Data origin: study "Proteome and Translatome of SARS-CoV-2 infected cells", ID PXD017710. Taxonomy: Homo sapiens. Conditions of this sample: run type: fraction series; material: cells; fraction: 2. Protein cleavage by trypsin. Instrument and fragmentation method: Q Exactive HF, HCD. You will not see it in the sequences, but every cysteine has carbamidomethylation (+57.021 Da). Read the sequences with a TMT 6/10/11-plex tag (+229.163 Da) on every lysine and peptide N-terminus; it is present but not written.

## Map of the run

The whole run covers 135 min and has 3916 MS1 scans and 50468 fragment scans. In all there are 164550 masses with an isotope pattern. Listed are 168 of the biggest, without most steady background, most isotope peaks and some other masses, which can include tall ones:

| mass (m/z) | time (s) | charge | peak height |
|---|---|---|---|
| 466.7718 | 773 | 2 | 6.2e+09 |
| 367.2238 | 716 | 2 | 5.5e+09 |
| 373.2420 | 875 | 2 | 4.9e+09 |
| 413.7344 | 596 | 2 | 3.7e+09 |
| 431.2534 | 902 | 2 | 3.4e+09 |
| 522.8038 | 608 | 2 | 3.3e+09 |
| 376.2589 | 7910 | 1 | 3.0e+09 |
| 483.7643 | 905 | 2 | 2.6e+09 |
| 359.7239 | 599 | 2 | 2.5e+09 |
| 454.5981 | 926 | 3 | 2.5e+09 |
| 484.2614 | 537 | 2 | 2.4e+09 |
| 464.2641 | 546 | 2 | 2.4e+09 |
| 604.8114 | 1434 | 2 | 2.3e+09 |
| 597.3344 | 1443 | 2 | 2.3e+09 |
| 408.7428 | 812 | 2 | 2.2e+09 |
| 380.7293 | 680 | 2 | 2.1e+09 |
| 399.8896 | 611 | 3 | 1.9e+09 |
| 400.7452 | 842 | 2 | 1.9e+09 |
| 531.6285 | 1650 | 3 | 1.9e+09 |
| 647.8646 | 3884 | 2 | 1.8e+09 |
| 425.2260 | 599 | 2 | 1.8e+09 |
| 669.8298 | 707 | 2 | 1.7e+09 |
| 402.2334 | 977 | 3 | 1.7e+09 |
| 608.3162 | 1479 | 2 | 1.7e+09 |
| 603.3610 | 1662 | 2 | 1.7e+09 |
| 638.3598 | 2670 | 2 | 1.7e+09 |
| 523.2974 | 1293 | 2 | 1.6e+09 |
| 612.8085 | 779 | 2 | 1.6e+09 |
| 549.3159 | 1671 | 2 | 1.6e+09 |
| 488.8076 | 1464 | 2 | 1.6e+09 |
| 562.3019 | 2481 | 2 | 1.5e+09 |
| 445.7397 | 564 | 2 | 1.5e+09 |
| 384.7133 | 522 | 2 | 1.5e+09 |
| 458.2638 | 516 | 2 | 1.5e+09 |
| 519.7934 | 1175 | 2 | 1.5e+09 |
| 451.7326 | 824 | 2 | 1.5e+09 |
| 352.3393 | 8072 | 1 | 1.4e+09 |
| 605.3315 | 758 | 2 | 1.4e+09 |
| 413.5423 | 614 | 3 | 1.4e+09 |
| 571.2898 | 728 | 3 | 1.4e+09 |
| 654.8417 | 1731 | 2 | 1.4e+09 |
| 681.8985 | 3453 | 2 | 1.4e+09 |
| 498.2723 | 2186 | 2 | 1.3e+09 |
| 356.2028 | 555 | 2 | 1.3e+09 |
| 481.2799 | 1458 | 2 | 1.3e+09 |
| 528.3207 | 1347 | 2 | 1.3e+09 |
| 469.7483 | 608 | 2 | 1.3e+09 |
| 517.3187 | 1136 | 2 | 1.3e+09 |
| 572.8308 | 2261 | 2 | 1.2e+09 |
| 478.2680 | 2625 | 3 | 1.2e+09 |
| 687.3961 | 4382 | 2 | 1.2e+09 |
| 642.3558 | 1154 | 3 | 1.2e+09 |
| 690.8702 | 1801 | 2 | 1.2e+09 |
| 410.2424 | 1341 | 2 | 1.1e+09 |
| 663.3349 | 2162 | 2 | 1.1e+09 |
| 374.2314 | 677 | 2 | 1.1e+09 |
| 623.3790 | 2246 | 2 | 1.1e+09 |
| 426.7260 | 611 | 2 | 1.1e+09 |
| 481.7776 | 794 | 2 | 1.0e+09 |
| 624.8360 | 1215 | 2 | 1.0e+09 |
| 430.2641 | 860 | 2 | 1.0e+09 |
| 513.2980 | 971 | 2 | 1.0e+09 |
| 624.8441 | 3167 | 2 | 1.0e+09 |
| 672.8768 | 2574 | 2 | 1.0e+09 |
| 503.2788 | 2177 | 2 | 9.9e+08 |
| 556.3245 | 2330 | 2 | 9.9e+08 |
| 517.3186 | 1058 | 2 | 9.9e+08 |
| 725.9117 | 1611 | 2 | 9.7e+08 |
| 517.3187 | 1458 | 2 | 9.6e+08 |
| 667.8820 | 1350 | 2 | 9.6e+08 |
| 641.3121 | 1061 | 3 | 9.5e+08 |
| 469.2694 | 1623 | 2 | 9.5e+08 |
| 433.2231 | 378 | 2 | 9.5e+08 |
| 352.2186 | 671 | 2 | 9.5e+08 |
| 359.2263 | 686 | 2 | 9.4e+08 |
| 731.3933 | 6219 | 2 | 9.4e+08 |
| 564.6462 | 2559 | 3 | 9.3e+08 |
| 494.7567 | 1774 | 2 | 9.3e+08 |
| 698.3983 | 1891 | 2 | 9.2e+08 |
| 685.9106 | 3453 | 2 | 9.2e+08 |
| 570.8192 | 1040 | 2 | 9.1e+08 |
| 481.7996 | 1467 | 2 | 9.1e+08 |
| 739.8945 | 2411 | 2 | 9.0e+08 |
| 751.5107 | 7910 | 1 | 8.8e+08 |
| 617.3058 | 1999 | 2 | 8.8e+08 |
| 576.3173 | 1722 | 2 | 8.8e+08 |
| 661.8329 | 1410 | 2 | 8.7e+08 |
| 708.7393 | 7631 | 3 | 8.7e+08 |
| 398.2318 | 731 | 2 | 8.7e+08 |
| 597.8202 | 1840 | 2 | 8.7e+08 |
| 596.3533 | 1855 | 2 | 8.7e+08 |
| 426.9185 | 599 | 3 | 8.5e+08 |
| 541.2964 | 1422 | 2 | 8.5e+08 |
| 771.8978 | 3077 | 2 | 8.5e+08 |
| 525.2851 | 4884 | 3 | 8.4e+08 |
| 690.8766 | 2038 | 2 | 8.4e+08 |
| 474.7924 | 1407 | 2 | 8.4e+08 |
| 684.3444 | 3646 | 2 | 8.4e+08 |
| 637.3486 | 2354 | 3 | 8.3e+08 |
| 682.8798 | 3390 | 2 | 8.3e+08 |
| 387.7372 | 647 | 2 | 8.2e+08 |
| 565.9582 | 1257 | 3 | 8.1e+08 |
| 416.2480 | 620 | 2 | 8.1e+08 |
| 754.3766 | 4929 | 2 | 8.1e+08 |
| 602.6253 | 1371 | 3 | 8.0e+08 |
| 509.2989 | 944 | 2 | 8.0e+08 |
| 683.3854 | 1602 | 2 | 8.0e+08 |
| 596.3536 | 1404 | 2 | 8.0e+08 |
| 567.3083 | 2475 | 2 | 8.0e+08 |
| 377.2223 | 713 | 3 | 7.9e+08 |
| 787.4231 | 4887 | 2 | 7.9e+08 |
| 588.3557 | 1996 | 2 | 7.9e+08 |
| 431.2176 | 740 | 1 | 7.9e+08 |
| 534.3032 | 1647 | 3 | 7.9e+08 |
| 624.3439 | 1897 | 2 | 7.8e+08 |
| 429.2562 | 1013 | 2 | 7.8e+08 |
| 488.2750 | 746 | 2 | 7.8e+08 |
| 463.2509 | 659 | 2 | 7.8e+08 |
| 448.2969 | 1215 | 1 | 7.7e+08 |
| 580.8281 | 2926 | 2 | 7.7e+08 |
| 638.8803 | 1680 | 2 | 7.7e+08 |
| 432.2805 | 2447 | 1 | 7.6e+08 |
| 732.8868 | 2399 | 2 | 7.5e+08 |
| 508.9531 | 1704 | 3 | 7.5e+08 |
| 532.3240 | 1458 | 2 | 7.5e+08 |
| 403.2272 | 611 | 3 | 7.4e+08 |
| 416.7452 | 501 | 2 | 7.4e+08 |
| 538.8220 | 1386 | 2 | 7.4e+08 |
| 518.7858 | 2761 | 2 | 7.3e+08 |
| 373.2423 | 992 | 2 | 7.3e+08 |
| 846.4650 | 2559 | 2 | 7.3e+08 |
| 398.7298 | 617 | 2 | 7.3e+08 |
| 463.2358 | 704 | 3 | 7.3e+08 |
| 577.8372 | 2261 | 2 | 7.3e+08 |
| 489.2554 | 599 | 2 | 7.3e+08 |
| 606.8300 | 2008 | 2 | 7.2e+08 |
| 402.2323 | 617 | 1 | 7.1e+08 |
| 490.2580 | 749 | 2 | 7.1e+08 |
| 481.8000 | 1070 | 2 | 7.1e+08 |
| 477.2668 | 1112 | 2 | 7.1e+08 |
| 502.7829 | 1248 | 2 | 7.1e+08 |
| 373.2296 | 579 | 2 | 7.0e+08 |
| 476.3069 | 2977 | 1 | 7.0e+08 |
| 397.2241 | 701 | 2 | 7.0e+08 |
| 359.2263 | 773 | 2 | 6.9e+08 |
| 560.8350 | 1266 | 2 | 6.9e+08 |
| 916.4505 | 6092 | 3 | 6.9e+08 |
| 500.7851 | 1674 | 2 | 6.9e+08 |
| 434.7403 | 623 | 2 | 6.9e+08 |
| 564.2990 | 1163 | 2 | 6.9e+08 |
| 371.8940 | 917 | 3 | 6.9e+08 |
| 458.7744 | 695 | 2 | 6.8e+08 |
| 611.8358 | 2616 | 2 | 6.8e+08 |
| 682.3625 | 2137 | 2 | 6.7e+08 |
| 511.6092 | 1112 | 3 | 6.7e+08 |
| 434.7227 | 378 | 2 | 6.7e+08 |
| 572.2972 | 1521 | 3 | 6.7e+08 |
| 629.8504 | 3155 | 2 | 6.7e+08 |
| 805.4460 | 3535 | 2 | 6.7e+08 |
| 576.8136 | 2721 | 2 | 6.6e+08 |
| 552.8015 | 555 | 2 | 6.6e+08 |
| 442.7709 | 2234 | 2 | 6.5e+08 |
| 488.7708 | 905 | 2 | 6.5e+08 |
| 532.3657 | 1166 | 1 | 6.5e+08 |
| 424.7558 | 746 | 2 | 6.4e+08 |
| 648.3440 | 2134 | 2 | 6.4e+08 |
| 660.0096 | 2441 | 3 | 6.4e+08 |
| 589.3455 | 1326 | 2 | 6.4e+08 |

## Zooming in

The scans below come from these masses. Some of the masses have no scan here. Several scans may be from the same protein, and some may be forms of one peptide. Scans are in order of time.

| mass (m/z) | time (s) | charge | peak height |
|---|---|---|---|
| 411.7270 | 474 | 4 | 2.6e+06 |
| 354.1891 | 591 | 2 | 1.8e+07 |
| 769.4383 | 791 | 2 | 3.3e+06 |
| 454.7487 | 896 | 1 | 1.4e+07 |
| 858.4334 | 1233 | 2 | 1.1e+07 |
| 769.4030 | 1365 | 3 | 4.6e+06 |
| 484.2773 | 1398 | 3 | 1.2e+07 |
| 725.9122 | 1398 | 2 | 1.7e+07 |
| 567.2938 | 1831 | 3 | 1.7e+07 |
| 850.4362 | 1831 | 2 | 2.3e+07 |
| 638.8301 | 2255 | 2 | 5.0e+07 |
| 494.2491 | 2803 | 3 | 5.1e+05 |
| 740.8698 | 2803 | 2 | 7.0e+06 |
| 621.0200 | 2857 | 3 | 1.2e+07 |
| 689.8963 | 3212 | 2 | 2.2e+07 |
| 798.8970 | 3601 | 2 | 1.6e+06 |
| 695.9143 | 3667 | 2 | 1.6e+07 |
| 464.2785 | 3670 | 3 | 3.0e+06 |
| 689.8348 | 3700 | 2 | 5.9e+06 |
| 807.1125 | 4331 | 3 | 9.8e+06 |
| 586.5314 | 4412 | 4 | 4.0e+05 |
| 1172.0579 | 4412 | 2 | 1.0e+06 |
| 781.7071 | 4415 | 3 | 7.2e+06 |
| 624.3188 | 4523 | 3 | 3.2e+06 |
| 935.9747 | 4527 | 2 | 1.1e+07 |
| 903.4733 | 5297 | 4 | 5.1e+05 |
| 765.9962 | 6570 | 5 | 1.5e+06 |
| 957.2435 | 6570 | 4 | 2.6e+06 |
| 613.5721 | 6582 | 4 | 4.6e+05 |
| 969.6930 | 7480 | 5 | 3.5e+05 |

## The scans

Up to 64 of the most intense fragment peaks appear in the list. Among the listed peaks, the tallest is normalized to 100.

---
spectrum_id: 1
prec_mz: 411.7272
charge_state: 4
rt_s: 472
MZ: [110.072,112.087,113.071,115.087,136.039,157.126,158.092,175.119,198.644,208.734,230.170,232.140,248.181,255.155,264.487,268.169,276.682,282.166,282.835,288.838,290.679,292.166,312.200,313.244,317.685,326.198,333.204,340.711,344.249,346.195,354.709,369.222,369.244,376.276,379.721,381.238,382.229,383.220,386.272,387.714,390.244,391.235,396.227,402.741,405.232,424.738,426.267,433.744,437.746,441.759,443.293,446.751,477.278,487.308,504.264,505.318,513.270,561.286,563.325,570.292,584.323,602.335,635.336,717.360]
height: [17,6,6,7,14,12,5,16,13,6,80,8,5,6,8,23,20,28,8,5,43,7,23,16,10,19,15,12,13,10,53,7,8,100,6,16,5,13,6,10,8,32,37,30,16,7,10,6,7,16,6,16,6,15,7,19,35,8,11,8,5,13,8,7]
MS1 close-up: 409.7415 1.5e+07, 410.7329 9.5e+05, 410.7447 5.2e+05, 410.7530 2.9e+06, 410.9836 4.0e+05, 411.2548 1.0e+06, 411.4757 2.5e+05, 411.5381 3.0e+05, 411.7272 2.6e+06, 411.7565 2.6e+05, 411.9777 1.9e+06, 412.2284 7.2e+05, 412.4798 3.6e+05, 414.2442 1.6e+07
Interpreted peaks: 110.072 [H immonium]; 112.087 [R-NH3 immonium]; 230.170 [tag ion]; 282.166 [b3-NH3(2+)]; 290.679 [b3(2+)]; 317.685 [b4-NH3(2+)]; 326.198 [b4(2+)]; 346.195 [b5-NH3(2+)]; 354.709 [b5(2+)]; 376.276 [y1]; 386.272 [b1]; 396.227 [b6-H2O(2+)]; 405.232 [b6(2+)]; 426.267 [b2-NH3]; 443.293 [b2]; 446.751 [b7-H2O(2+)]; 487.308 [y2-H2O]; 504.264 [b8-H2O(2+)]; 505.318 [y2]; 513.270 [b8(2+)]; 561.286 [b9-H2O(2+)]; 563.325 [b3-NH3]; 570.292 [b9(2+)]; 602.335 [y3-NH3]; 717.360 [y4-NH3]
Hits:
#1 RGHAGTTDNEK - firm

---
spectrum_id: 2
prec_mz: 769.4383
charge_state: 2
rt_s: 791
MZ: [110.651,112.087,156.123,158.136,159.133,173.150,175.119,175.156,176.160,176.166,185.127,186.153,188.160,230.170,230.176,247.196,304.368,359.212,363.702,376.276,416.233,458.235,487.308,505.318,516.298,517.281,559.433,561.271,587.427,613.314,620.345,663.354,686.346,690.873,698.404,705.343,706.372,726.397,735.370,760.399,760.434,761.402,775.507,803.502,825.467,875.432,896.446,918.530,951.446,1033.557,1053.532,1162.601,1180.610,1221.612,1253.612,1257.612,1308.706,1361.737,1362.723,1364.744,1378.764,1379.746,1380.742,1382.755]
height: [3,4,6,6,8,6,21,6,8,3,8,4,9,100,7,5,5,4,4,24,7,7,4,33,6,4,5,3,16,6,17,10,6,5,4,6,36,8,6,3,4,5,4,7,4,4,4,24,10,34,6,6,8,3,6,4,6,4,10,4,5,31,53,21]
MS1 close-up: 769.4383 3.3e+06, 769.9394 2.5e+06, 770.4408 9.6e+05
Interpreted peaks: 230.170 [tag ion]; 376.276 [y1]; 487.308 [y2-H2O]; 505.318 [y2]; 517.281 [b5(2+)]; 559.433 [a1]; 587.427 [b1]; 620.345 [y3]; 735.370 [y4]; 760.434 [p-H2O(2+)]; 775.507 [a3]; 803.502 [b3]; 918.530 [b4]; 951.446 [y6]; 1033.557 [b5]; 1162.601 [b6]
Hits:
#1 KSEDDEK - firm

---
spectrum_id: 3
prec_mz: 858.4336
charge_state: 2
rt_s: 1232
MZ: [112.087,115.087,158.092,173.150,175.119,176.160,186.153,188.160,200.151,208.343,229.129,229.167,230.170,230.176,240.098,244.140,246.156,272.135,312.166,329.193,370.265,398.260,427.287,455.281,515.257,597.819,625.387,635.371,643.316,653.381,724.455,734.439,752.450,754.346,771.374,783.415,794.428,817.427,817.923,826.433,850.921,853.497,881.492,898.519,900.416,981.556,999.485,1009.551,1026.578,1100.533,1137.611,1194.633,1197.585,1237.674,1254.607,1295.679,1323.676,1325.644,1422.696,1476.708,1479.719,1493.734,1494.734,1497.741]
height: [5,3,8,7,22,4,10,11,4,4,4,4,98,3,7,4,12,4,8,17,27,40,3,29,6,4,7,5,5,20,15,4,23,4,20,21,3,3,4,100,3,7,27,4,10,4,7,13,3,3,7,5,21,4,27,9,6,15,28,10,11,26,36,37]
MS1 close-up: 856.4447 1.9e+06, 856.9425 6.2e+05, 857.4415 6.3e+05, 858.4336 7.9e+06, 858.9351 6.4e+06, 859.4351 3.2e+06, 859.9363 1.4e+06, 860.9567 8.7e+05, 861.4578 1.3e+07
Interpreted peaks: 112.087 [R-NH3 immonium]; 158.092 [y1-NH3]; 175.119 [y1]; 229.129 [y2-NH3]; 230.170 [tag ion]; 246.156 [y2]; 329.193 [y3-CH4SO]; 370.265 [a2]; 398.260 [b2]; 427.287 [a3]; 455.281 [b3]; 515.257 [y5-CH4SO]; 625.387 [a5]; 635.371 [b5-H2O]; 643.316 [y6-CH4SO]; 653.381 [b5]; 724.455 [a6]; 734.439 [b6-H2O]; 752.450 [b6]; 771.374 [y7-CH4SO]; 826.433 [p-CH4SO(2+)]; 853.497 [a7]; 881.492 [b7]; 900.416 [y8-CH4SO]; 981.556 [a8]; 999.485 [y9-CH4SO]; 1009.551 [b8]; 1100.533 [y10-CH4SO]; 1137.611 [b9]; 1194.633 [b10]; 1197.585 [y11-CH4SO]; 1254.607 [y12-CH4SO]; 1295.679 [a11]; 1323.676 [b11]; 1325.644 [y13-CH4SO]
Hits:
#1 PAGPTVEQQGEM[+15.9949]AR - firm

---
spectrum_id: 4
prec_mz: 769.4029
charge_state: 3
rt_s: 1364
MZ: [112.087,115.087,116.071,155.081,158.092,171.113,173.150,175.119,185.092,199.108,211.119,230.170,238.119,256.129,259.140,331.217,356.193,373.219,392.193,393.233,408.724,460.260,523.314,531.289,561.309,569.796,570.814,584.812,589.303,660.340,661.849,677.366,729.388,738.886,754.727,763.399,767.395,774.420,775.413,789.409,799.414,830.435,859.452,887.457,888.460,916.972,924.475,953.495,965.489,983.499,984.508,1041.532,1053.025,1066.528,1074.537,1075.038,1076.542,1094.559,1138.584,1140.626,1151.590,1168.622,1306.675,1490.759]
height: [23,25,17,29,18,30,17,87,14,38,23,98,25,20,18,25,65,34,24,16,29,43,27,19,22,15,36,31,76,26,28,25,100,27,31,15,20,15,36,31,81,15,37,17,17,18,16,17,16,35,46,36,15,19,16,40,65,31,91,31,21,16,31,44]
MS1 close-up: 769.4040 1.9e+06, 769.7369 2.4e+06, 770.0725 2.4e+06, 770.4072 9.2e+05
Interpreted peaks: 112.087 [R-NH3 immonium]; 155.081 [int(PG)]; 158.092 [y1-NH3]; 171.113 [int(TP-CO)]; 175.119 [y1]; 185.092 [int(PS)]; 199.108 [int(TP)]; 230.170 [tag ion]; 238.119 [int(SPA-H2O)]; 256.129 [int(SPA)]; 259.140 [y2-NH3]; 331.217 [b1]; 356.193 [y3-NH3]; 373.219 [y3]; 408.724 [b5(2+)]; 460.260 [b2]; 531.289 [y5]; 561.309 [a3]; 569.796 [y12(2+)]; 584.812 [b9(2+)]; 589.303 [b3]; 660.340 [b4]; 661.849 [b11(2+)]; 729.388 [y7]; 738.886 [b13(2+)]; 763.399 [p-H2O(3+)]; 789.409 [b14(2+)]; 799.414 [b5-NH3]; 830.435 [y8]; 859.452 [y18(2+)]; 887.457 [y9]; 888.460 [b16(2+)]; 916.972 [b17(2+)]; 983.499 [b7-NH3]; 984.508 [y10]; 1041.532 [y11]; 1138.584 [y12]; 1140.626 [a9]; 1151.590 [b9-NH3]; 1168.622 [b9]; 1306.675 [y14]; 1490.759 [y16]
Hits:
#1 TEEARPSPAPGPGTPTGTPTR - firm

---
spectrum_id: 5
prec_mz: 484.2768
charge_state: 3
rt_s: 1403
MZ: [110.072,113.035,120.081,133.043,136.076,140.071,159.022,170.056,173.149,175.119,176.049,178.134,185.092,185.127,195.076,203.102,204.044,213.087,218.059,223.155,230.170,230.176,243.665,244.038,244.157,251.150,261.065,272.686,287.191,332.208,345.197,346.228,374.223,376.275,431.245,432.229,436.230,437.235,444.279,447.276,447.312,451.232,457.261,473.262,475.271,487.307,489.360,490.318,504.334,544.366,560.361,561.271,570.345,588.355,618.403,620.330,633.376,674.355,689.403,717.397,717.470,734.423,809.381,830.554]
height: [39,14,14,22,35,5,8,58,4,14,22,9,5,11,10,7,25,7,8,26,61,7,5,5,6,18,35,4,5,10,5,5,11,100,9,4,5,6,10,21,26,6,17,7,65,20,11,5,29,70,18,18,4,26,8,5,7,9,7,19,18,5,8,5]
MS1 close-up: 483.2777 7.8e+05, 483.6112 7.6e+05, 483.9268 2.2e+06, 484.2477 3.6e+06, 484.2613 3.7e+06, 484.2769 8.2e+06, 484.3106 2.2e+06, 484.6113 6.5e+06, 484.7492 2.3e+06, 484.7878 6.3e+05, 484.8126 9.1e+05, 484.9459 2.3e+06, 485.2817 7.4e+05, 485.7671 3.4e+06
Interpreted peaks: 230.170 [tag ion]; 244.157 [y2-NH3(2+)]; 287.191 [b1]; 346.228 [a2]; 374.223 [b2]; 376.275 [y1]; 447.276 [a3]; 457.261 [b3-H2O]; 475.271 [b3]; 487.307 [y2-NH3]; 504.334 [y2]; 560.361 [a4]; 570.345 [b4-H2O]; 588.355 [b4]; 633.376 [y3]; 689.403 [a5]; 717.397 [b5]; 734.423 [y4]
Hits:
#1 GSTIETEQK - firm

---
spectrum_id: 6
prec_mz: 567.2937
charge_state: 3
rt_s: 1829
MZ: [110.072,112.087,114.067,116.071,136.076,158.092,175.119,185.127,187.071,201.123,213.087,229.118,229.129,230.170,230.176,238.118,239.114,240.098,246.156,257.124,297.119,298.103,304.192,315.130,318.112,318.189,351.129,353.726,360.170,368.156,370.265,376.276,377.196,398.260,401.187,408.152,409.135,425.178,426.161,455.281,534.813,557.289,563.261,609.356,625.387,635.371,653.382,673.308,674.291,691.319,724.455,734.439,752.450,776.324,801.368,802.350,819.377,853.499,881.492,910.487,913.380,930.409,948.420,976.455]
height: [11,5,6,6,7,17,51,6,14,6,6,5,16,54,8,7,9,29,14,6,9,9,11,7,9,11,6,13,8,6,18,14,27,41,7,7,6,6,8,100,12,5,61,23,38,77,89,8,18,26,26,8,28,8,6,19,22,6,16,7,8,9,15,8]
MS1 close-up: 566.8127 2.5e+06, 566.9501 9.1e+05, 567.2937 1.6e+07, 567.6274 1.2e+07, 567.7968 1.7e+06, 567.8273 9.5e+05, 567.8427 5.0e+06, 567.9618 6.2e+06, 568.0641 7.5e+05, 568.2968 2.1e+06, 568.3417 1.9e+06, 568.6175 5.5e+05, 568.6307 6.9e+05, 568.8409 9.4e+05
Against scan 3, the neutral mass is about 15.99 Da lighter. Recurring here: scan 3's b2, b3, b5, b6, b7, y1 and y2.
Interpreted peaks: 112.087 [R-NH3 immonium]; 158.092 [y1-NH3]; 175.119 [y1]; 187.071 [int(GE)]; 201.123 [int(TV)]; 229.118 [int(VE)]; 229.129 [y2-NH3]; 230.170 [tag ion]; 246.156 [y2]; 257.124 [int(QQ)]; 297.119 [int(QGE-H2O)]; 315.130 [int(QGE)]; 318.112 [int(GEM)]; 360.170 [y3-NH3]; 370.265 [a2]; 377.196 [y3]; 398.260 [b2]; 401.187 [y7-H2O(2+)]; 455.281 [b3]; 563.261 [y5]; 625.387 [a5]; 635.371 [b5-H2O]; 653.382 [b5]; 673.308 [y6-H2O]; 674.291 [y6-NH3]; 691.319 [y6]; 724.455 [a6]; 734.439 [b6-H2O]; 752.450 [b6]; 801.368 [y7-H2O]; 802.350 [y7-NH3]; 819.377 [y7]; 853.499 [a7]; 881.492 [b7]; 930.409 [y8-H2O]; 948.420 [y8]
Hits:
#1 PAGPTVEQQGEMAR - firm

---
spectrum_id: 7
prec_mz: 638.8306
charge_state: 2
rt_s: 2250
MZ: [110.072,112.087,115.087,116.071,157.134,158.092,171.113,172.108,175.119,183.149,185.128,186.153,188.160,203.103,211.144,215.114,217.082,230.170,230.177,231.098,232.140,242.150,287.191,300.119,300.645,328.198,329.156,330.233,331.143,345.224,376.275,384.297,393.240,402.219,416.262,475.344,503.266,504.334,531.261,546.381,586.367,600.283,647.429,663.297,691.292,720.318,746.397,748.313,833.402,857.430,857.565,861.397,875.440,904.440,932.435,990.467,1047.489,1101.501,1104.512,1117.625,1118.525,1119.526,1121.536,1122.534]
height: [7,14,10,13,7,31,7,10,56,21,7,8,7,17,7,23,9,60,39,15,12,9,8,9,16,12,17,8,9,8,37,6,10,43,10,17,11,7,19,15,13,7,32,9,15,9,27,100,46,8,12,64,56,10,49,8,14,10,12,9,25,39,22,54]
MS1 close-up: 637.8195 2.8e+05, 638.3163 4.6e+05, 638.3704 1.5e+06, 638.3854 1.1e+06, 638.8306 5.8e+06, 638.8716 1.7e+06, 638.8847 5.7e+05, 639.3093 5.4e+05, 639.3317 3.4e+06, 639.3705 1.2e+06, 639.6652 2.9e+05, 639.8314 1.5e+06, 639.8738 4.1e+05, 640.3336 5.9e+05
Interpreted peaks: 112.087 [R-NH3 immonium]; 157.134 [int(LA-CO)]; 158.092 [y1-NH3]; 171.113 [int(GL)]; 175.119 [y1]; 185.128 [int(LA)]; 215.114 [y2-NH3]; 230.170 [tag ion]; 232.140 [y2]; 242.150 [int(GLA)]; 287.191 [b1]; 328.198 [y3-NH3]; 331.143 [int(CGL)]; 345.224 [y3]; 402.219 [b2]; 416.262 [y4]; 503.266 [a3]; 531.261 [b3]; 586.367 [y6]; 663.297 [a4]; 691.292 [b4]; 720.318 [a5]; 746.397 [y7]; 748.313 [b5]; 833.402 [a6]; 857.430 [y8-H2O]; 861.397 [b6]; 875.440 [y8]; 904.440 [a7]; 932.435 [b7]; 990.467 [y9]
Hits:
#1 GDECGLALGR - firm

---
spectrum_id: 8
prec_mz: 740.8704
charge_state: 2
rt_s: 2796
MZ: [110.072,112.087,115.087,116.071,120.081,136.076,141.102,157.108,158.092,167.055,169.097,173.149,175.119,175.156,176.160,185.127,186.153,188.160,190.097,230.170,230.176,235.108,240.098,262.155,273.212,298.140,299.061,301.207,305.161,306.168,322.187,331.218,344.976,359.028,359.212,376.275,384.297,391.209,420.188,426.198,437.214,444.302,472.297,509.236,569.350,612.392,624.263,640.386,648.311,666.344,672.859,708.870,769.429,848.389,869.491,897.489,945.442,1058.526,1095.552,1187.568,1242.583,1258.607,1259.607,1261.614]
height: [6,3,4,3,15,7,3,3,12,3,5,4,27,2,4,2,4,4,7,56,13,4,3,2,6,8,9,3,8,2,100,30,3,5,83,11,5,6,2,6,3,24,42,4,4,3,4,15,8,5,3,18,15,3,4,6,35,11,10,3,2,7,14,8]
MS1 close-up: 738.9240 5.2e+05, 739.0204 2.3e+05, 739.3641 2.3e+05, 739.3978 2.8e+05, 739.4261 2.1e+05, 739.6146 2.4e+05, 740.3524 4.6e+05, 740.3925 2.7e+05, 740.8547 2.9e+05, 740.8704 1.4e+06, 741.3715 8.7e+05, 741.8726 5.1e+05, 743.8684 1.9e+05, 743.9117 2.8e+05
Interpreted peaks: 112.087 [R-NH3 immonium]; 120.081 [F immonium]; 141.102 [int(PA-CO)]; 157.108 [y1-H2O]; 158.092 [y1-NH3]; 169.097 [int(PA)]; 175.119 [y1]; 230.170 [tag ion]; 298.140 [int(PAE)]; 305.161 [y2-NH3]; 322.187 [y2]; 331.218 [a1]; 359.212 [b1]; 420.188 [y3-NH3]; 426.198 [int(PAEQ)]; 437.214 [y3]; 444.302 [a2]; 472.297 [b2]; 569.350 [b3]; 612.392 [a4]; 640.386 [b4]; 648.311 [y5-CH4SO]; 708.870 [p-CH4SO(2+)]; 769.429 [b5]; 848.389 [y7-CH4SO]; 869.491 [a6]; 897.489 [b6]; 945.442 [y8-CH4SO]; 1058.526 [y9-CH4SO]; 1095.552 [b8-CH4SO]
Hits:
#1 EIPAEQM[+15.9949]DFR - firm

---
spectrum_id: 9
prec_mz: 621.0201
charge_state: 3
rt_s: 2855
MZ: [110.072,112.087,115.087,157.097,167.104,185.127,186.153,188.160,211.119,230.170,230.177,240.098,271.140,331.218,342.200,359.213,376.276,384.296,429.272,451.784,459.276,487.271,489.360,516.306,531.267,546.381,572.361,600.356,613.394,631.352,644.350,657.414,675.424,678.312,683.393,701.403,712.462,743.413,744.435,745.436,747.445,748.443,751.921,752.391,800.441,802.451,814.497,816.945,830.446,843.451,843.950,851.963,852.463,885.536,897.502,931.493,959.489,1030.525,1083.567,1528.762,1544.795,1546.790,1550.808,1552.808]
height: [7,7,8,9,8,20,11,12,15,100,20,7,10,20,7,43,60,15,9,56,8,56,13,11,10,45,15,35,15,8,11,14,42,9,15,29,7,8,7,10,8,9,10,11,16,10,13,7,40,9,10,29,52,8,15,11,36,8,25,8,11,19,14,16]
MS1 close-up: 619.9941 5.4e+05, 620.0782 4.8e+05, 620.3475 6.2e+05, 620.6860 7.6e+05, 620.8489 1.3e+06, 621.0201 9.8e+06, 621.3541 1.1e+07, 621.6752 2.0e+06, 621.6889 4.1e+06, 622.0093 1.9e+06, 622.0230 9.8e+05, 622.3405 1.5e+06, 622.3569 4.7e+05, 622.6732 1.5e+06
Interpreted peaks: 112.087 [R-NH3 immonium]; 230.170 [tag ion]; 331.218 [a1]; 359.213 [b1]; 376.276 [y1]; 451.784 [y6(2+)]; 459.276 [a2]; 487.271 [b2]; 489.360 [y2]; 516.306 [y7(2+)]; 546.381 [y3]; 572.361 [a3]; 600.356 [b3]; 631.352 [y9(2+)]; 657.414 [y4-H2O]; 675.424 [y4]; 683.393 [b4-H2O]; 701.403 [b4]; 743.413 [y11-NH3(2+)]; 751.921 [y11(2+)]; 802.451 [a5]; 814.497 [y5-NH3]; 830.446 [b5]; 885.536 [y6-NH3]; 931.493 [a6]; 959.489 [b6]; 1030.525 [b7]
Hits:
#1 EQLTEEAREGIK - firm

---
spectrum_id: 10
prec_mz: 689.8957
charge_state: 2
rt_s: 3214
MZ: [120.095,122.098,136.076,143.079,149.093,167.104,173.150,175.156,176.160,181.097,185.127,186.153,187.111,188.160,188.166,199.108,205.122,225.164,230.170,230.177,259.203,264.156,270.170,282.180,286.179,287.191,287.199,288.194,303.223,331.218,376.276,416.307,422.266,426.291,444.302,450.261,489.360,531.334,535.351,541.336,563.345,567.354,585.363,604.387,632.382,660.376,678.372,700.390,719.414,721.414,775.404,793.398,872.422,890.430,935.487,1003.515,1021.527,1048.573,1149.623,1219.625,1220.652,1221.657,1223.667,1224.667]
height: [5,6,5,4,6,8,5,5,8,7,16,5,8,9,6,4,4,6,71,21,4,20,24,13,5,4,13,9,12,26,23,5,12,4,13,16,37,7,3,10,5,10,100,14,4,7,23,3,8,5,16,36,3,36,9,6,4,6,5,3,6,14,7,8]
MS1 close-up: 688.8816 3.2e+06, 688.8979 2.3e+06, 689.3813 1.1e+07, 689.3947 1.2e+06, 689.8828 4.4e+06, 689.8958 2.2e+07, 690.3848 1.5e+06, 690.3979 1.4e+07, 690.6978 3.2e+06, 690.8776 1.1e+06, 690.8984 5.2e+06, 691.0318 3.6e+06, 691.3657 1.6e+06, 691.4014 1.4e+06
Interpreted peaks: 230.170 [tag ion]; 303.223 [a1]; 331.218 [b1]; 376.276 [y1]; 416.307 [a2]; 426.291 [b2-H2O]; 444.302 [b2]; 489.360 [y2]; 531.334 [b3]; 604.387 [y3]; 632.382 [a4]; 660.376 [b4]; 719.414 [y4]; 775.404 [b5]; 872.422 [b6-H2O]; 890.430 [b6]; 935.487 [y6]; 1003.515 [b7]; 1048.573 [y7]
Hits:
#1 TLSEDDLK - firm

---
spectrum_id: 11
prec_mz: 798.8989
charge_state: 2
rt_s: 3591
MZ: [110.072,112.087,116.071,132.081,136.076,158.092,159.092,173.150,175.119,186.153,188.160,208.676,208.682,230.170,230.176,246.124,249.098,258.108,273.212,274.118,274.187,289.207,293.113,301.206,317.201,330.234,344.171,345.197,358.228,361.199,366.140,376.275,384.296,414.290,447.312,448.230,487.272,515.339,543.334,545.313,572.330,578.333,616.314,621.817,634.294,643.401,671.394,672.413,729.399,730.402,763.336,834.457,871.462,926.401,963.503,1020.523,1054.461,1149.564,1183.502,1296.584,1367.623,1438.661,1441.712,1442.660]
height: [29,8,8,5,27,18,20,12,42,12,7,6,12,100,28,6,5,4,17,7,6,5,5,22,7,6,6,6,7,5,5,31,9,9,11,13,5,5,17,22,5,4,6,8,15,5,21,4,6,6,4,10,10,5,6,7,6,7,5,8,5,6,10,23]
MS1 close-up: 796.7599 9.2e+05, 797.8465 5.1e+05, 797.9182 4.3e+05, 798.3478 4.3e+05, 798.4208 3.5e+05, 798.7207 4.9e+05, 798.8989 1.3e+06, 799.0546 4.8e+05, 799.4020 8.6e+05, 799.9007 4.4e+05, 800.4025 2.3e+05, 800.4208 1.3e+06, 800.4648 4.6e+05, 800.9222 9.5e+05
Interpreted peaks: 112.087 [R-NH3 immonium]; 136.076 [Y immonium]; 158.092 [y1-NH3]; 159.092 [W immonium]; 175.119 [y1]; 230.170 [tag ion]; 273.212 [a1]; 301.206 [b1]; 344.171 [y2-NH3]; 361.199 [y2]; 414.290 [b2]; 448.230 [y3]; 515.339 [a3]; 543.334 [b3]; 634.294 [y5]; 643.401 [a4]; 671.394 [b4]; 763.336 [y6]; 834.457 [b5]; 926.401 [y7]; 963.503 [b6]; 1020.523 [b7]; 1054.461 [y8]; 1149.564 [b8]; 1183.502 [y9]; 1296.584 [y10]
Hits:
#1 ALEQYEGESWR - firm

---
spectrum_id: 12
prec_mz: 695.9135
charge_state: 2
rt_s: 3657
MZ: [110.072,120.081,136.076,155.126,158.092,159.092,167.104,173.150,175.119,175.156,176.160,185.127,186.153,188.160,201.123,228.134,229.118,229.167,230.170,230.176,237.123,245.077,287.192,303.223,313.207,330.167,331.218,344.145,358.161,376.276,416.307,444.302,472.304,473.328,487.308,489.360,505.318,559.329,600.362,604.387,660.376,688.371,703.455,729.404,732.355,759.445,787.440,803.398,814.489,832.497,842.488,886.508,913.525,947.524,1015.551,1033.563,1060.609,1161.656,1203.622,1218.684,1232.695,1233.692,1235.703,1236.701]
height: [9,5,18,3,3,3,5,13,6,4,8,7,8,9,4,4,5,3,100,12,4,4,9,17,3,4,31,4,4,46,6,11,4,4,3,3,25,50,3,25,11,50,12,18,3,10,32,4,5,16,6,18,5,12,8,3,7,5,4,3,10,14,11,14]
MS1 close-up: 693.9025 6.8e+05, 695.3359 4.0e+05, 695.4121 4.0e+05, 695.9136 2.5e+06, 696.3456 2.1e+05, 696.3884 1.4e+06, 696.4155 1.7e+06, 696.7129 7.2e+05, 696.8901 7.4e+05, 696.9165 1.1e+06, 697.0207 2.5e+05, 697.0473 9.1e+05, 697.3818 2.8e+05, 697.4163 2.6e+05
Interpreted peaks: 201.123 [int(ID-CO)]; 229.118 [int(ID)]; 230.170 [tag ion]; 245.077 [int(DE)]; 303.223 [a1]; 331.218 [b1]; 344.145 [int(DEV)]; 358.161 [int(IDE)]; 376.276 [y1]; 416.307 [a2]; 444.302 [b2]; 487.308 [y2-H2O]; 505.318 [y2]; 559.329 [b3]; 604.387 [y3]; 660.376 [a4]; 688.371 [b4]; 703.455 [y4]; 759.445 [a5]; 787.440 [b5]; 814.489 [y5-H2O]; 832.497 [y5]; 886.508 [b6]; 947.524 [y6]; 1015.551 [b7]; 1060.609 [y7]
Hits:
#1 TIDEVVEK - firm

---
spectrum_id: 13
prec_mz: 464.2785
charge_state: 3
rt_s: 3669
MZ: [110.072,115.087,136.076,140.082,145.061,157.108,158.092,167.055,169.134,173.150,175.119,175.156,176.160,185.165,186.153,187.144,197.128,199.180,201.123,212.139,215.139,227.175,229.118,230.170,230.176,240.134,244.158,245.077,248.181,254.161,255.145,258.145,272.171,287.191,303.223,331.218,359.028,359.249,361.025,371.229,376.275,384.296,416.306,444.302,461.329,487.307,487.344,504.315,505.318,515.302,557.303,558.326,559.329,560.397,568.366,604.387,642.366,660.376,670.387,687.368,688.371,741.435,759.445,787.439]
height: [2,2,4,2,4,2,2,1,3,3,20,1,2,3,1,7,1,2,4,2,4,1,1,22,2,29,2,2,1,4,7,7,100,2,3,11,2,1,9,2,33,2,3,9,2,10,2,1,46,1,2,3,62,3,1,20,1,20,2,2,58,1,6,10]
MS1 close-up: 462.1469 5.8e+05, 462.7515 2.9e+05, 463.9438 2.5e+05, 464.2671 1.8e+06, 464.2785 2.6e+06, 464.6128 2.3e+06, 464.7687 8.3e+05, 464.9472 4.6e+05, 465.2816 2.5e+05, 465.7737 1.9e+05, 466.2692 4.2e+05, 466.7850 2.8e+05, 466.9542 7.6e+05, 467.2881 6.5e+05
Same neutral mass as scan 12, at another charge and at about the same time. Recurring here: scan 12's b1, b2, b3, b4, b5, y1, y2 and y3.
Interpreted peaks: 201.123 [int(ID-CO)]; 229.118 [int(ID)]; 230.170 [tag ion]; 244.158 [y2-H2O(2+)]; 245.077 [int(DE)]; 303.223 [a1]; 331.218 [b1]; 359.249 [y1-NH3]; 376.275 [y1]; 416.306 [a2]; 444.302 [b2]; 487.307 [y2-H2O]; 505.318 [y2]; 559.329 [b3]; 604.387 [y3]; 660.376 [a4]; 688.371 [b4]; 759.445 [a5]; 787.439 [b5]
Hits:
#1 TIDEVVEK - firm

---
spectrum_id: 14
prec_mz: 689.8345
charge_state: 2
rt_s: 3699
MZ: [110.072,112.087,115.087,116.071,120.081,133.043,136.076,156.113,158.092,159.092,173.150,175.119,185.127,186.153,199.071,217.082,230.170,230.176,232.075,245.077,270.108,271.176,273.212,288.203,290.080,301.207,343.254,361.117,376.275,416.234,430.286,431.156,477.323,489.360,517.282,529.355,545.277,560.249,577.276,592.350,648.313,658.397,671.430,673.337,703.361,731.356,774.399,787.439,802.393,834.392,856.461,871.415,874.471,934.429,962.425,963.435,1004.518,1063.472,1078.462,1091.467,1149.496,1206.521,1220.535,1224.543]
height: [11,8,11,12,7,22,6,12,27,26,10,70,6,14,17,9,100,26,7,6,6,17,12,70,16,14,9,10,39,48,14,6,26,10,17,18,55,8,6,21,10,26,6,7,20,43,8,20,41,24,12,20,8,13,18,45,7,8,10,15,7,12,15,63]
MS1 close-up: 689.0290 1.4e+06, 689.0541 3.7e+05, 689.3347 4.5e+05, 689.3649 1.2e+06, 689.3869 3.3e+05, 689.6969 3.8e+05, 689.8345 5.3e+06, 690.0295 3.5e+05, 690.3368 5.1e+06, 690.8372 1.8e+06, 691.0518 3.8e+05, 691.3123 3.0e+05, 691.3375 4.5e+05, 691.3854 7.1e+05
Interpreted peaks: 112.087 [R-NH3 immonium]; 133.043 [C(cam) immonium]; 158.092 [y1-NH3]; 159.092 [W immonium]; 175.119 [y1]; 217.082 [int(DE-CO)]; 230.170 [tag ion]; 232.075 [int(AC)]; 245.077 [int(DE)]; 271.176 [y2-NH3]; 273.212 [a1]; 288.203 [y2]; 290.080 [int(CE)]; 301.207 [b1]; 361.117 [int(ACE)]; 416.234 [b2]; 431.156 [int(DEW)]; 517.282 [a3]; 545.277 [b3]; 560.249 [y4-NH3]; 577.276 [y4]; 648.313 [y5]; 703.361 [a4]; 731.356 [b4]; 774.399 [a5]; 802.393 [b5]; 834.392 [y6]; 934.429 [a6]; 962.425 [b6]; 963.435 [y7]; 1063.472 [a7]; 1078.462 [y8]; 1091.467 [b7]
Hits:
#1 ADEWACELR - firm
Probable second peptide in the scan: LSVEESEAAGDGVDTK, charge 3, m/z 689.03; its peaks: 376.275 [y1]; 430.286 [b2]; 477.323 [y2]; 529.355 [b3]; 592.350 [y3]; 658.397 [b4]; 787.439 [b5]; 874.471 [b6]

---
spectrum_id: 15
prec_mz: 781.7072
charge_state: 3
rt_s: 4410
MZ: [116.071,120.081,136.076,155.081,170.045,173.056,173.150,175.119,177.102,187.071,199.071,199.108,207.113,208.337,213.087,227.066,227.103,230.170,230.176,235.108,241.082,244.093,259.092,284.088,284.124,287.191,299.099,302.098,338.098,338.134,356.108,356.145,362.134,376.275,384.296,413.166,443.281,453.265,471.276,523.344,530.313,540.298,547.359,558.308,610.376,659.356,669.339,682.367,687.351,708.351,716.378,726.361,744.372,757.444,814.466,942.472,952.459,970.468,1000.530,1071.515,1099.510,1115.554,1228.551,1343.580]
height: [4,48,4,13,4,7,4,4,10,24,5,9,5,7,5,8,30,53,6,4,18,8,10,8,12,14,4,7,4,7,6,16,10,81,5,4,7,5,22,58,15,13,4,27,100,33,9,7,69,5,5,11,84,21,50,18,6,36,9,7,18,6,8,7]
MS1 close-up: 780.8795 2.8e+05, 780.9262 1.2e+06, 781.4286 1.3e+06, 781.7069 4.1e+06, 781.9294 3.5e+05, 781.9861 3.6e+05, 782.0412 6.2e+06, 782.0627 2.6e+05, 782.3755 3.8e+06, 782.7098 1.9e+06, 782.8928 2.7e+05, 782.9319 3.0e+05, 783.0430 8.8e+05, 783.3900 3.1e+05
Interpreted peaks: 120.081 [F immonium]; 155.081 [int(GP)]; 173.056 [int(DG)]; 187.071 [int(EG)]; 199.108 [int(PE-CO)]; 207.113 [int(FS-CO)]; 227.103 [int(PE)]; 230.170 [tag ion]; 235.108 [int(FS)]; 241.082 [int(EE-H2O)]; 244.093 [int(GEG)]; 259.092 [int(EE)]; 284.088 [int(EDG-H2O)]; 284.124 [int(EGP)]; 287.191 [b1]; 302.098 [int(EDG)]; 338.134 [int(PEE-H2O)]; 356.145 [int(PEE)]; 376.275 [y1]; 413.166 [int(EGPE)]; 443.281 [a3]; 453.265 [b3-H2O]; 471.276 [b3]; 523.344 [y2]; 530.313 [a4]; 540.298 [b4-H2O]; 558.308 [b4]; 610.376 [y3]; 659.356 [a5]; 669.339 [b5-H2O]; 687.351 [b5]; 716.378 [a6]; 726.361 [b6-H2O]; 744.372 [b6]; 757.444 [y4]; 814.466 [y5]; 942.472 [a8]; 952.459 [b8-H2O]; 970.468 [b8]; 1000.530 [y7]; 1071.515 [a9]; 1099.510 [b9]; 1115.554 [y8]; 1228.551 [b10]; 1343.580 [b11]
Hits:
#1 GPSSEGPEEEDGEGFSFK - firm

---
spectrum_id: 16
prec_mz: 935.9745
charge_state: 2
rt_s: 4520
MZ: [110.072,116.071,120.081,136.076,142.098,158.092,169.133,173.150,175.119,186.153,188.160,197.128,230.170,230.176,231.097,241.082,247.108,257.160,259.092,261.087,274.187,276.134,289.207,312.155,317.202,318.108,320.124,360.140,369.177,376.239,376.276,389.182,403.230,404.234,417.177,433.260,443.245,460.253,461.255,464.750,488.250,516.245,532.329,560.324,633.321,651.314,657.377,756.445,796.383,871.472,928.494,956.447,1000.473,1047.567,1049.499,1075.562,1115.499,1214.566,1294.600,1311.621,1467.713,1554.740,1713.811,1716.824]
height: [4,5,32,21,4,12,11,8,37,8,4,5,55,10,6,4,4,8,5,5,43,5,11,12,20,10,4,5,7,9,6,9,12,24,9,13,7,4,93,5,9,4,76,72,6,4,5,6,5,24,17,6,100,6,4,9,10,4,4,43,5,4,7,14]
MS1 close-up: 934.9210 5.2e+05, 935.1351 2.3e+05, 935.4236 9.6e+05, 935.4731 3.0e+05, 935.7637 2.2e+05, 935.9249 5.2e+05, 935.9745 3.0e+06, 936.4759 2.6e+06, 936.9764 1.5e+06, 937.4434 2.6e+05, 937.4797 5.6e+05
Interpreted peaks: 120.081 [F immonium]; 136.076 [Y immonium]; 158.092 [y1-NH3]; 169.133 [int(VP-CO)]; 175.119 [y1]; 197.128 [int(VP)]; 230.170 [tag ion]; 231.097 [int(TE)]; 241.082 [int(EE-H2O)]; 257.160 [y2-NH3]; 259.092 [int(EE)]; 274.187 [y2]; 289.207 [a1]; 312.155 [int(PVD)]; 317.202 [b1]; 320.124 [int(DGF)]; 360.140 [int(TEE)]; 369.177 [int(PVDG)]; 376.239 [a2]; 403.230 [y3]; 404.234 [b2]; 433.260 [a3]; 443.245 [b3-H2O]; 461.255 [b3]; 516.245 [int(PVDGF)]; 532.329 [a4]; 560.324 [b4]; 633.321 [y5]; 657.377 [b5]; 756.445 [b6]; 796.383 [y6]; 871.472 [b7]; 928.494 [b8]; 1000.473 [y8]; 1047.567 [a9]; 1075.562 [b9]; 1115.499 [y9]; 1214.566 [y10]; 1294.600 [y11-NH3]; 1311.621 [y11]; 1467.713 [y13]; 1554.740 [y14]
Hits:
#1 SSGVPVDGFYTEEVR - firm

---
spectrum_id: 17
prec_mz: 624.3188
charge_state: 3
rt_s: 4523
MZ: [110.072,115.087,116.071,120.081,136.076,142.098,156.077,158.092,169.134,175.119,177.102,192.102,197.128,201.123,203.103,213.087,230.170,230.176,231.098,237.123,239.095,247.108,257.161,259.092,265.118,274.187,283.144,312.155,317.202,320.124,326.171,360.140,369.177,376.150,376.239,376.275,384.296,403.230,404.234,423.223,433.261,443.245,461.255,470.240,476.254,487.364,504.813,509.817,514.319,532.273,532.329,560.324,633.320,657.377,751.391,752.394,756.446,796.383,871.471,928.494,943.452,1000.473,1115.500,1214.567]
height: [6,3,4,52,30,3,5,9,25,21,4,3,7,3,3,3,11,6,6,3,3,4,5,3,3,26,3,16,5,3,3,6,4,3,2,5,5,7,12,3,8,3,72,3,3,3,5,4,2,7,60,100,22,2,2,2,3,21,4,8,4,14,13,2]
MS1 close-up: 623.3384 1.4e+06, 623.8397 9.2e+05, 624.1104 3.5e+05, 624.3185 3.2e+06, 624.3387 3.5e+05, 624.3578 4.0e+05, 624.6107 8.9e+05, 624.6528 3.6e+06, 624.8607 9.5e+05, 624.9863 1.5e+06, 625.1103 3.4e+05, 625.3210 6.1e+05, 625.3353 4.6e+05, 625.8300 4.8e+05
The same neutral mass as scan 16, in a different charge state and at about the same time. Shared peaks include scan 16's y1, y2, y3, y5, y6, y8, y9 and y10.
Interpreted peaks: 120.081 [F immonium]; 136.076 [Y immonium]; 158.092 [y1-NH3]; 169.134 [int(VP-CO)]; 175.119 [y1]; 197.128 [int(VP)]; 203.103 [int(TE-CO)]; 213.087 [int(TE-H2O)]; 230.170 [tag ion]; 231.098 [int(TE)]; 237.123 [int(YT-CO)]; 247.108 [int(YT-H2O)]; 257.161 [y2-NH3]; 259.092 [int(EE)]; 265.118 [int(YT)]; 274.187 [y2]; 312.155 [int(PVD)]; 317.202 [b1]; 320.124 [int(DGF)]; 360.140 [int(TEE)]; 369.177 [int(PVDG)]; 376.239 [a2]; 403.230 [y3]; 404.234 [b2]; 433.261 [a3]; 443.245 [b3-H2O]; 461.255 [b3]; 532.273 [y4]; 532.329 [a4]; 560.324 [b4]; 633.320 [y5]; 657.377 [b5]; 756.446 [b6]; 796.383 [y6]; 871.471 [b7]; 928.494 [b8]; 943.452 [y7]; 1000.473 [y8]; 1115.500 [y9]; 1214.567 [y10]
Hits:
#1 SSGVPVDGFYTEEVR - firm

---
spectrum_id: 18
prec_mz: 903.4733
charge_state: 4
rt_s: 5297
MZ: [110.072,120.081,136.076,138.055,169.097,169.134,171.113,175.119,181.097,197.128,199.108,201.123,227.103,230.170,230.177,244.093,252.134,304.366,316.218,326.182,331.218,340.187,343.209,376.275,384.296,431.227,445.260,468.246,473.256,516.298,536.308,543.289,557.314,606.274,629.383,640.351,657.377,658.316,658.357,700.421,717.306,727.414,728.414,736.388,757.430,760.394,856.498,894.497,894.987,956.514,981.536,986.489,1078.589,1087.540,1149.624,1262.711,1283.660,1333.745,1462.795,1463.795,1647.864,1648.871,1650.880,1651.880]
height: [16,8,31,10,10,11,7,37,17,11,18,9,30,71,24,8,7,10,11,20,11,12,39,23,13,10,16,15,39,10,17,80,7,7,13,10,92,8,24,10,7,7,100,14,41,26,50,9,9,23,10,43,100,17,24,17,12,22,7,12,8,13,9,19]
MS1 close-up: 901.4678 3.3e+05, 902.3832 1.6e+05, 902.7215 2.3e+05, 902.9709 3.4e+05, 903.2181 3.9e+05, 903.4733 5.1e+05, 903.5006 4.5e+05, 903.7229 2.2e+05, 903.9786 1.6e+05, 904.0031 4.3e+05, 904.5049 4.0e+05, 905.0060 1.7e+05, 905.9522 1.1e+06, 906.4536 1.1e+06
Interpreted peaks: none
Hits: no peptide assigned

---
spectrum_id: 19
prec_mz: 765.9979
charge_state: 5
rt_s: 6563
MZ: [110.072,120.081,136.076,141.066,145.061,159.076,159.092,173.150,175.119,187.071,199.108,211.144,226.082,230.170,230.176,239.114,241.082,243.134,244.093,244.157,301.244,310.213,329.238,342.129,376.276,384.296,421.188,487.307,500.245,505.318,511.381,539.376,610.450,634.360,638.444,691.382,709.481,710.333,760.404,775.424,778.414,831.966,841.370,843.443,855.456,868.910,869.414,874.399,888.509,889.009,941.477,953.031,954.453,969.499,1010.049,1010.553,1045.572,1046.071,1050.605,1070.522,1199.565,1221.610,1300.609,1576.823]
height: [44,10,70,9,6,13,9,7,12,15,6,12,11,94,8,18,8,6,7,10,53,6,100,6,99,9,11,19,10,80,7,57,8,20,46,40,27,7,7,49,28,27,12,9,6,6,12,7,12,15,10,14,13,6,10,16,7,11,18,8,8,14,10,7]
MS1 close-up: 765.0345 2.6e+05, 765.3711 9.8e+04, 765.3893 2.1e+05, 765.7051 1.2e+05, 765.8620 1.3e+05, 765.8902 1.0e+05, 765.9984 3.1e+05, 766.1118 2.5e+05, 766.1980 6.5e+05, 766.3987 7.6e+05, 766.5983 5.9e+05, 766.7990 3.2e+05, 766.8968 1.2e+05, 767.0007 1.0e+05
Interpreted peaks: 110.072 [H immonium]; 136.076 [Y immonium]; 145.061 [int(SG)]; 159.076 [int(GE-CO)]; 187.071 [int(GE)]; 199.108 [int(PT)]; 211.144 [int(PL)]; 226.082 [int(EN-H2O)]; 230.170 [tag ion]; 239.114 [int(TH)]; 243.134 [int(IE)]; 244.093 [int(EN)]; 244.157 [y2-H2O(2+)]; 301.244 [a1]; 310.213 [int(PLV)]; 329.238 [b1]; 342.129 [int(PED)]; 376.276 [y1]; 487.307 [y2-H2O]; 500.245 [int(DLRD)]; 505.318 [y2]; 511.381 [a3]; 539.376 [b3]; 610.450 [a4]; 634.360 [y3]; 638.444 [b4]; 691.382 [y4]; 709.481 [b5]; 710.333 [y10-H2O(2+)]; 760.404 [y5-H2O]; 775.424 [b12(2+)]; 778.414 [y5]; 831.966 [b13(2+)]; 868.910 [y13(2+)]; 869.414 [y13(2+) M+1]; 888.509 [b14(2+)]; 889.009 [b14(2+) M+1]; 941.477 [y6]; 953.031 [b15(2+)]; 1010.049 [b16(2+)]; 1010.553 [b16(2+) M+1]; 1045.572 [b17(2+)]; 1046.071 [b17(2+) M+1]; 1050.605 [b8]; 1070.522 [y7]; 1199.565 [y8]; 1300.609 [y9]
Hits:
#1 VPLVAPEDLRDDIIENAPTTHTEEYSGEEK - firm

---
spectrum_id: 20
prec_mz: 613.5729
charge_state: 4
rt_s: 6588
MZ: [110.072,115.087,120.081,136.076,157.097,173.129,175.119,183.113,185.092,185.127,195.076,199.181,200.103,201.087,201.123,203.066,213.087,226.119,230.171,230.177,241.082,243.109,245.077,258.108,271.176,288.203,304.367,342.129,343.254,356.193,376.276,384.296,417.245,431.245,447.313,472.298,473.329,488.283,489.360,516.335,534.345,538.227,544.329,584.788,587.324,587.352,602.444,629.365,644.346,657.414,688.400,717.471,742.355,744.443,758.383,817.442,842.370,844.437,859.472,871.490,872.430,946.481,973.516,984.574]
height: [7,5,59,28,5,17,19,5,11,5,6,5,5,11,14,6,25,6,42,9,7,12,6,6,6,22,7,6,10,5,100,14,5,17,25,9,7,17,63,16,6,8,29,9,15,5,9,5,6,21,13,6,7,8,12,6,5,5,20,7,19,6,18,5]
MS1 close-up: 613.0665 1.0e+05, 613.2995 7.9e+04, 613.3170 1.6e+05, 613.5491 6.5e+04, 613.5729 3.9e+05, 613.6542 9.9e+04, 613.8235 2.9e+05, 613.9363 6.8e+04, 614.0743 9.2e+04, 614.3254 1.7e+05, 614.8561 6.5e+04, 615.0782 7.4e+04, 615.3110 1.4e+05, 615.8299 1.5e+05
Interpreted peaks: 120.081 [F immonium]; 173.129 [int(LS-CO)]; 183.113 [int(LS-H2O)]; 185.092 [int(PD-CO)]; 201.087 [int(EA)]; 201.123 [int(LS)]; 203.066 [int(SD)]; 213.087 [int(PD)]; 230.171 [tag ion]; 245.077 [int(DE)]; 376.276 [y1]; 431.245 [b2]; 489.360 [y2]; 516.335 [a3]; 544.329 [b3]; 602.444 [y3]; 657.414 [b4]; 717.471 [y4]; 744.443 [b5]; 859.472 [b6]; 973.516 [b7]
Hits:
#1 SNILSDNPDFSDEADIIK - firm

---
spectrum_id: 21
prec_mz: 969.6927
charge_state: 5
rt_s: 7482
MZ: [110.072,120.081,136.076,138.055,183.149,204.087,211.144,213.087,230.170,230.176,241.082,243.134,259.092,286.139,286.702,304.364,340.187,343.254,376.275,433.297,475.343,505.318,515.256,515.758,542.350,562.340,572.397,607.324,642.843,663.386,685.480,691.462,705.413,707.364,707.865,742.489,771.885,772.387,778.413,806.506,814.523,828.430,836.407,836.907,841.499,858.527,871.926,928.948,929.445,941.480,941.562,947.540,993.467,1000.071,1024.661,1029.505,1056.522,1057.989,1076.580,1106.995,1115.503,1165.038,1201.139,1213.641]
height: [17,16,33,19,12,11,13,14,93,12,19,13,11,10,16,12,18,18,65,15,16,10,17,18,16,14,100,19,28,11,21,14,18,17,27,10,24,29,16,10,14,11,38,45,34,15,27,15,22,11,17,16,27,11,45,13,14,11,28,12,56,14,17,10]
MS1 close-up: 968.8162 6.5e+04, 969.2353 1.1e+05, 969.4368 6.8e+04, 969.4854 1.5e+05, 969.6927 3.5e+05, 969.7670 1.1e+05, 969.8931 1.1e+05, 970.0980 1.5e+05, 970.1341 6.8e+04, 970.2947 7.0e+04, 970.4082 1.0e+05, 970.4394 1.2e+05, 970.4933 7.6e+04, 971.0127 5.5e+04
Interpreted peaks: 110.072 [H immonium]; 136.076 [Y immonium]; 183.149 [int(PI-CO)]; 211.144 [int(PI)]; 230.170 [tag ion]; 241.082 [int(EE-H2O)]; 243.134 [int(LE)]; 259.092 [int(EE)]; 286.139 [int(LGD)]; 286.702 [y3(2+)]; 340.187 [int(PIE)]; 343.254 [b1]; 376.275 [y1]; 475.343 [y2]; 542.350 [b3]; 572.397 [y3]; 607.324 [b8(2+)]; 642.843 [b9(2+)]; 685.480 [y4]; 691.462 [y8(2+)]; 705.413 [b4]; 707.364 [b10(2+)]; 707.865 [b10(2+) M+1]; 771.885 [b11(2+)]; 772.387 [b11(2+) M+1]; 806.506 [y10(2+)]; 814.523 [y5]; 836.407 [b12(2+)]; 836.907 [b12(2+) M+1]; 871.926 [b13(2+)]; 928.948 [b14(2+)]; 929.445 [b14(2+) M+1]; 947.540 [b6]; 993.467 [b15(2+)]; 1000.071 [y13(2+)]; 1024.661 [y7]; 1057.989 [b16(2+)]; 1076.580 [b7]; 1106.995 [b17-NH3(2+)]; 1115.503 [b17(2+)]; 1165.038 [b18(2+)]; 1201.139 [y17(2+)]; 1213.641 [b8]
Hits:
#1 LQAYLEEHAEEEANEEDVLGDETEEEETKPIELPVK isolated at M+2 - firm

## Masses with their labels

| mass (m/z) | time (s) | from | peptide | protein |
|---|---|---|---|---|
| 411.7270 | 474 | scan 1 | RGHAGTTDNEK | MYLK |
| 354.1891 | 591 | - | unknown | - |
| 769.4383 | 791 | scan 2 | KSEDDEK | SARNP |
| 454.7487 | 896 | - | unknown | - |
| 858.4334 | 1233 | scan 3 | PAGPTVEQQGEM[+15.9949]AR | ALDH18A1 |
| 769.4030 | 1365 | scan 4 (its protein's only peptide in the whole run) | TEEARPSPAPGPGTPTGTPTR | TBC1D10B (rests on one peptide) |
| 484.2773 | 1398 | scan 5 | GSTIETEQK | ENAH |
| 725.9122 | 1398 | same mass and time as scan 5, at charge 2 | GSTIETEQK | ENAH |
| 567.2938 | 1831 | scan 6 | PAGPTVEQQGEMAR | ALDH18A1 |
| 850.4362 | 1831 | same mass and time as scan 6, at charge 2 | PAGPTVEQQGEMAR | ALDH18A1 |
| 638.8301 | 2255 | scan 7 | GDECGLALGR | ALDH18A1 |
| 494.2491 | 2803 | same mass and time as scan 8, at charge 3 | EIPAEQM[+15.9949]DFR | MYLK |
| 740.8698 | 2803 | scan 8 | EIPAEQM[+15.9949]DFR | MYLK |
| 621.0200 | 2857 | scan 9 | EQLTEEAREGIK | DNAJB11 |
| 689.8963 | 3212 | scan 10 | TLSEDDLK | MYLK |
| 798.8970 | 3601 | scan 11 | ALEQYEGESWR | P3H4 |
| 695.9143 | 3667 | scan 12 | TIDEVVEK | PITRM1 |
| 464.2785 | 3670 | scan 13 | TIDEVVEK | PITRM1 |
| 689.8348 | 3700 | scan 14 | ADEWACELR | P3H4 |
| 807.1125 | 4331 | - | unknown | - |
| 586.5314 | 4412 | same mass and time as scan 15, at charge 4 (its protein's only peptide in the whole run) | GPSSEGPEEEDGEGFSFK | MXRA7 (rests on one peptide) |
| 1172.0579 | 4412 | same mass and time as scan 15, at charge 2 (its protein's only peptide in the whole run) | GPSSEGPEEEDGEGFSFK | MXRA7 (rests on one peptide) |
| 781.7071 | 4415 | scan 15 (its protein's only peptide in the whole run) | GPSSEGPEEEDGEGFSFK | MXRA7 (rests on one peptide) |
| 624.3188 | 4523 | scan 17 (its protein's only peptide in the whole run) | SSGVPVDGFYTEEVR | NTPCR (rests on one peptide) |
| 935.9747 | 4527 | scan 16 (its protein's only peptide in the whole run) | SSGVPVDGFYTEEVR | NTPCR (rests on one peptide) |
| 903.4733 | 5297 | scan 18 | unknown | - |
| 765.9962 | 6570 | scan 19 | VPLVAPEDLRDDIIENAPTTHTEEYSGEEK | PRMT5 |
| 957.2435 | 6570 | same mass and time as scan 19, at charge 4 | VPLVAPEDLRDDIIENAPTTHTEEYSGEEK | PRMT5 |
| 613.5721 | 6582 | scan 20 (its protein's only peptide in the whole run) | SNILSDNPDFSDEADIIK | WDHD1 (rests on one peptide) |
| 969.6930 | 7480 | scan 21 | LQAYLEEHAEEEANEEDVLGDETEEEETKPIELPVK isolated at M+2 | SARNP |

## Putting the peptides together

- Scans 1, 8 and 10: 3 peptides of Myosin light chain kinase, smooth muscle (MYLK, Q15746). These scans cover residues 909-926 and 1079-1089 of its 1914 residues.
- Scans 2 and 21: 2 peptides of SAP domain-containing ribonucleoprotein (SARNP, P82979). These scans cover residues 38-73 and 167-173 of its 210 residues.
- Scans 3, 6 and 7: 2 peptides of Delta-1-pyrroline-5-carboxylate synthase (ALDH18A1, P54886). These scans cover residues 85-94 and 358-371 of its 795 residues.
- Scans 11 and 14: 2 peptides of Endoplasmic reticulum protein SC65 (P3H4, Q92791). These scans cover residues 43-53 and 96-104 of its 437 residues.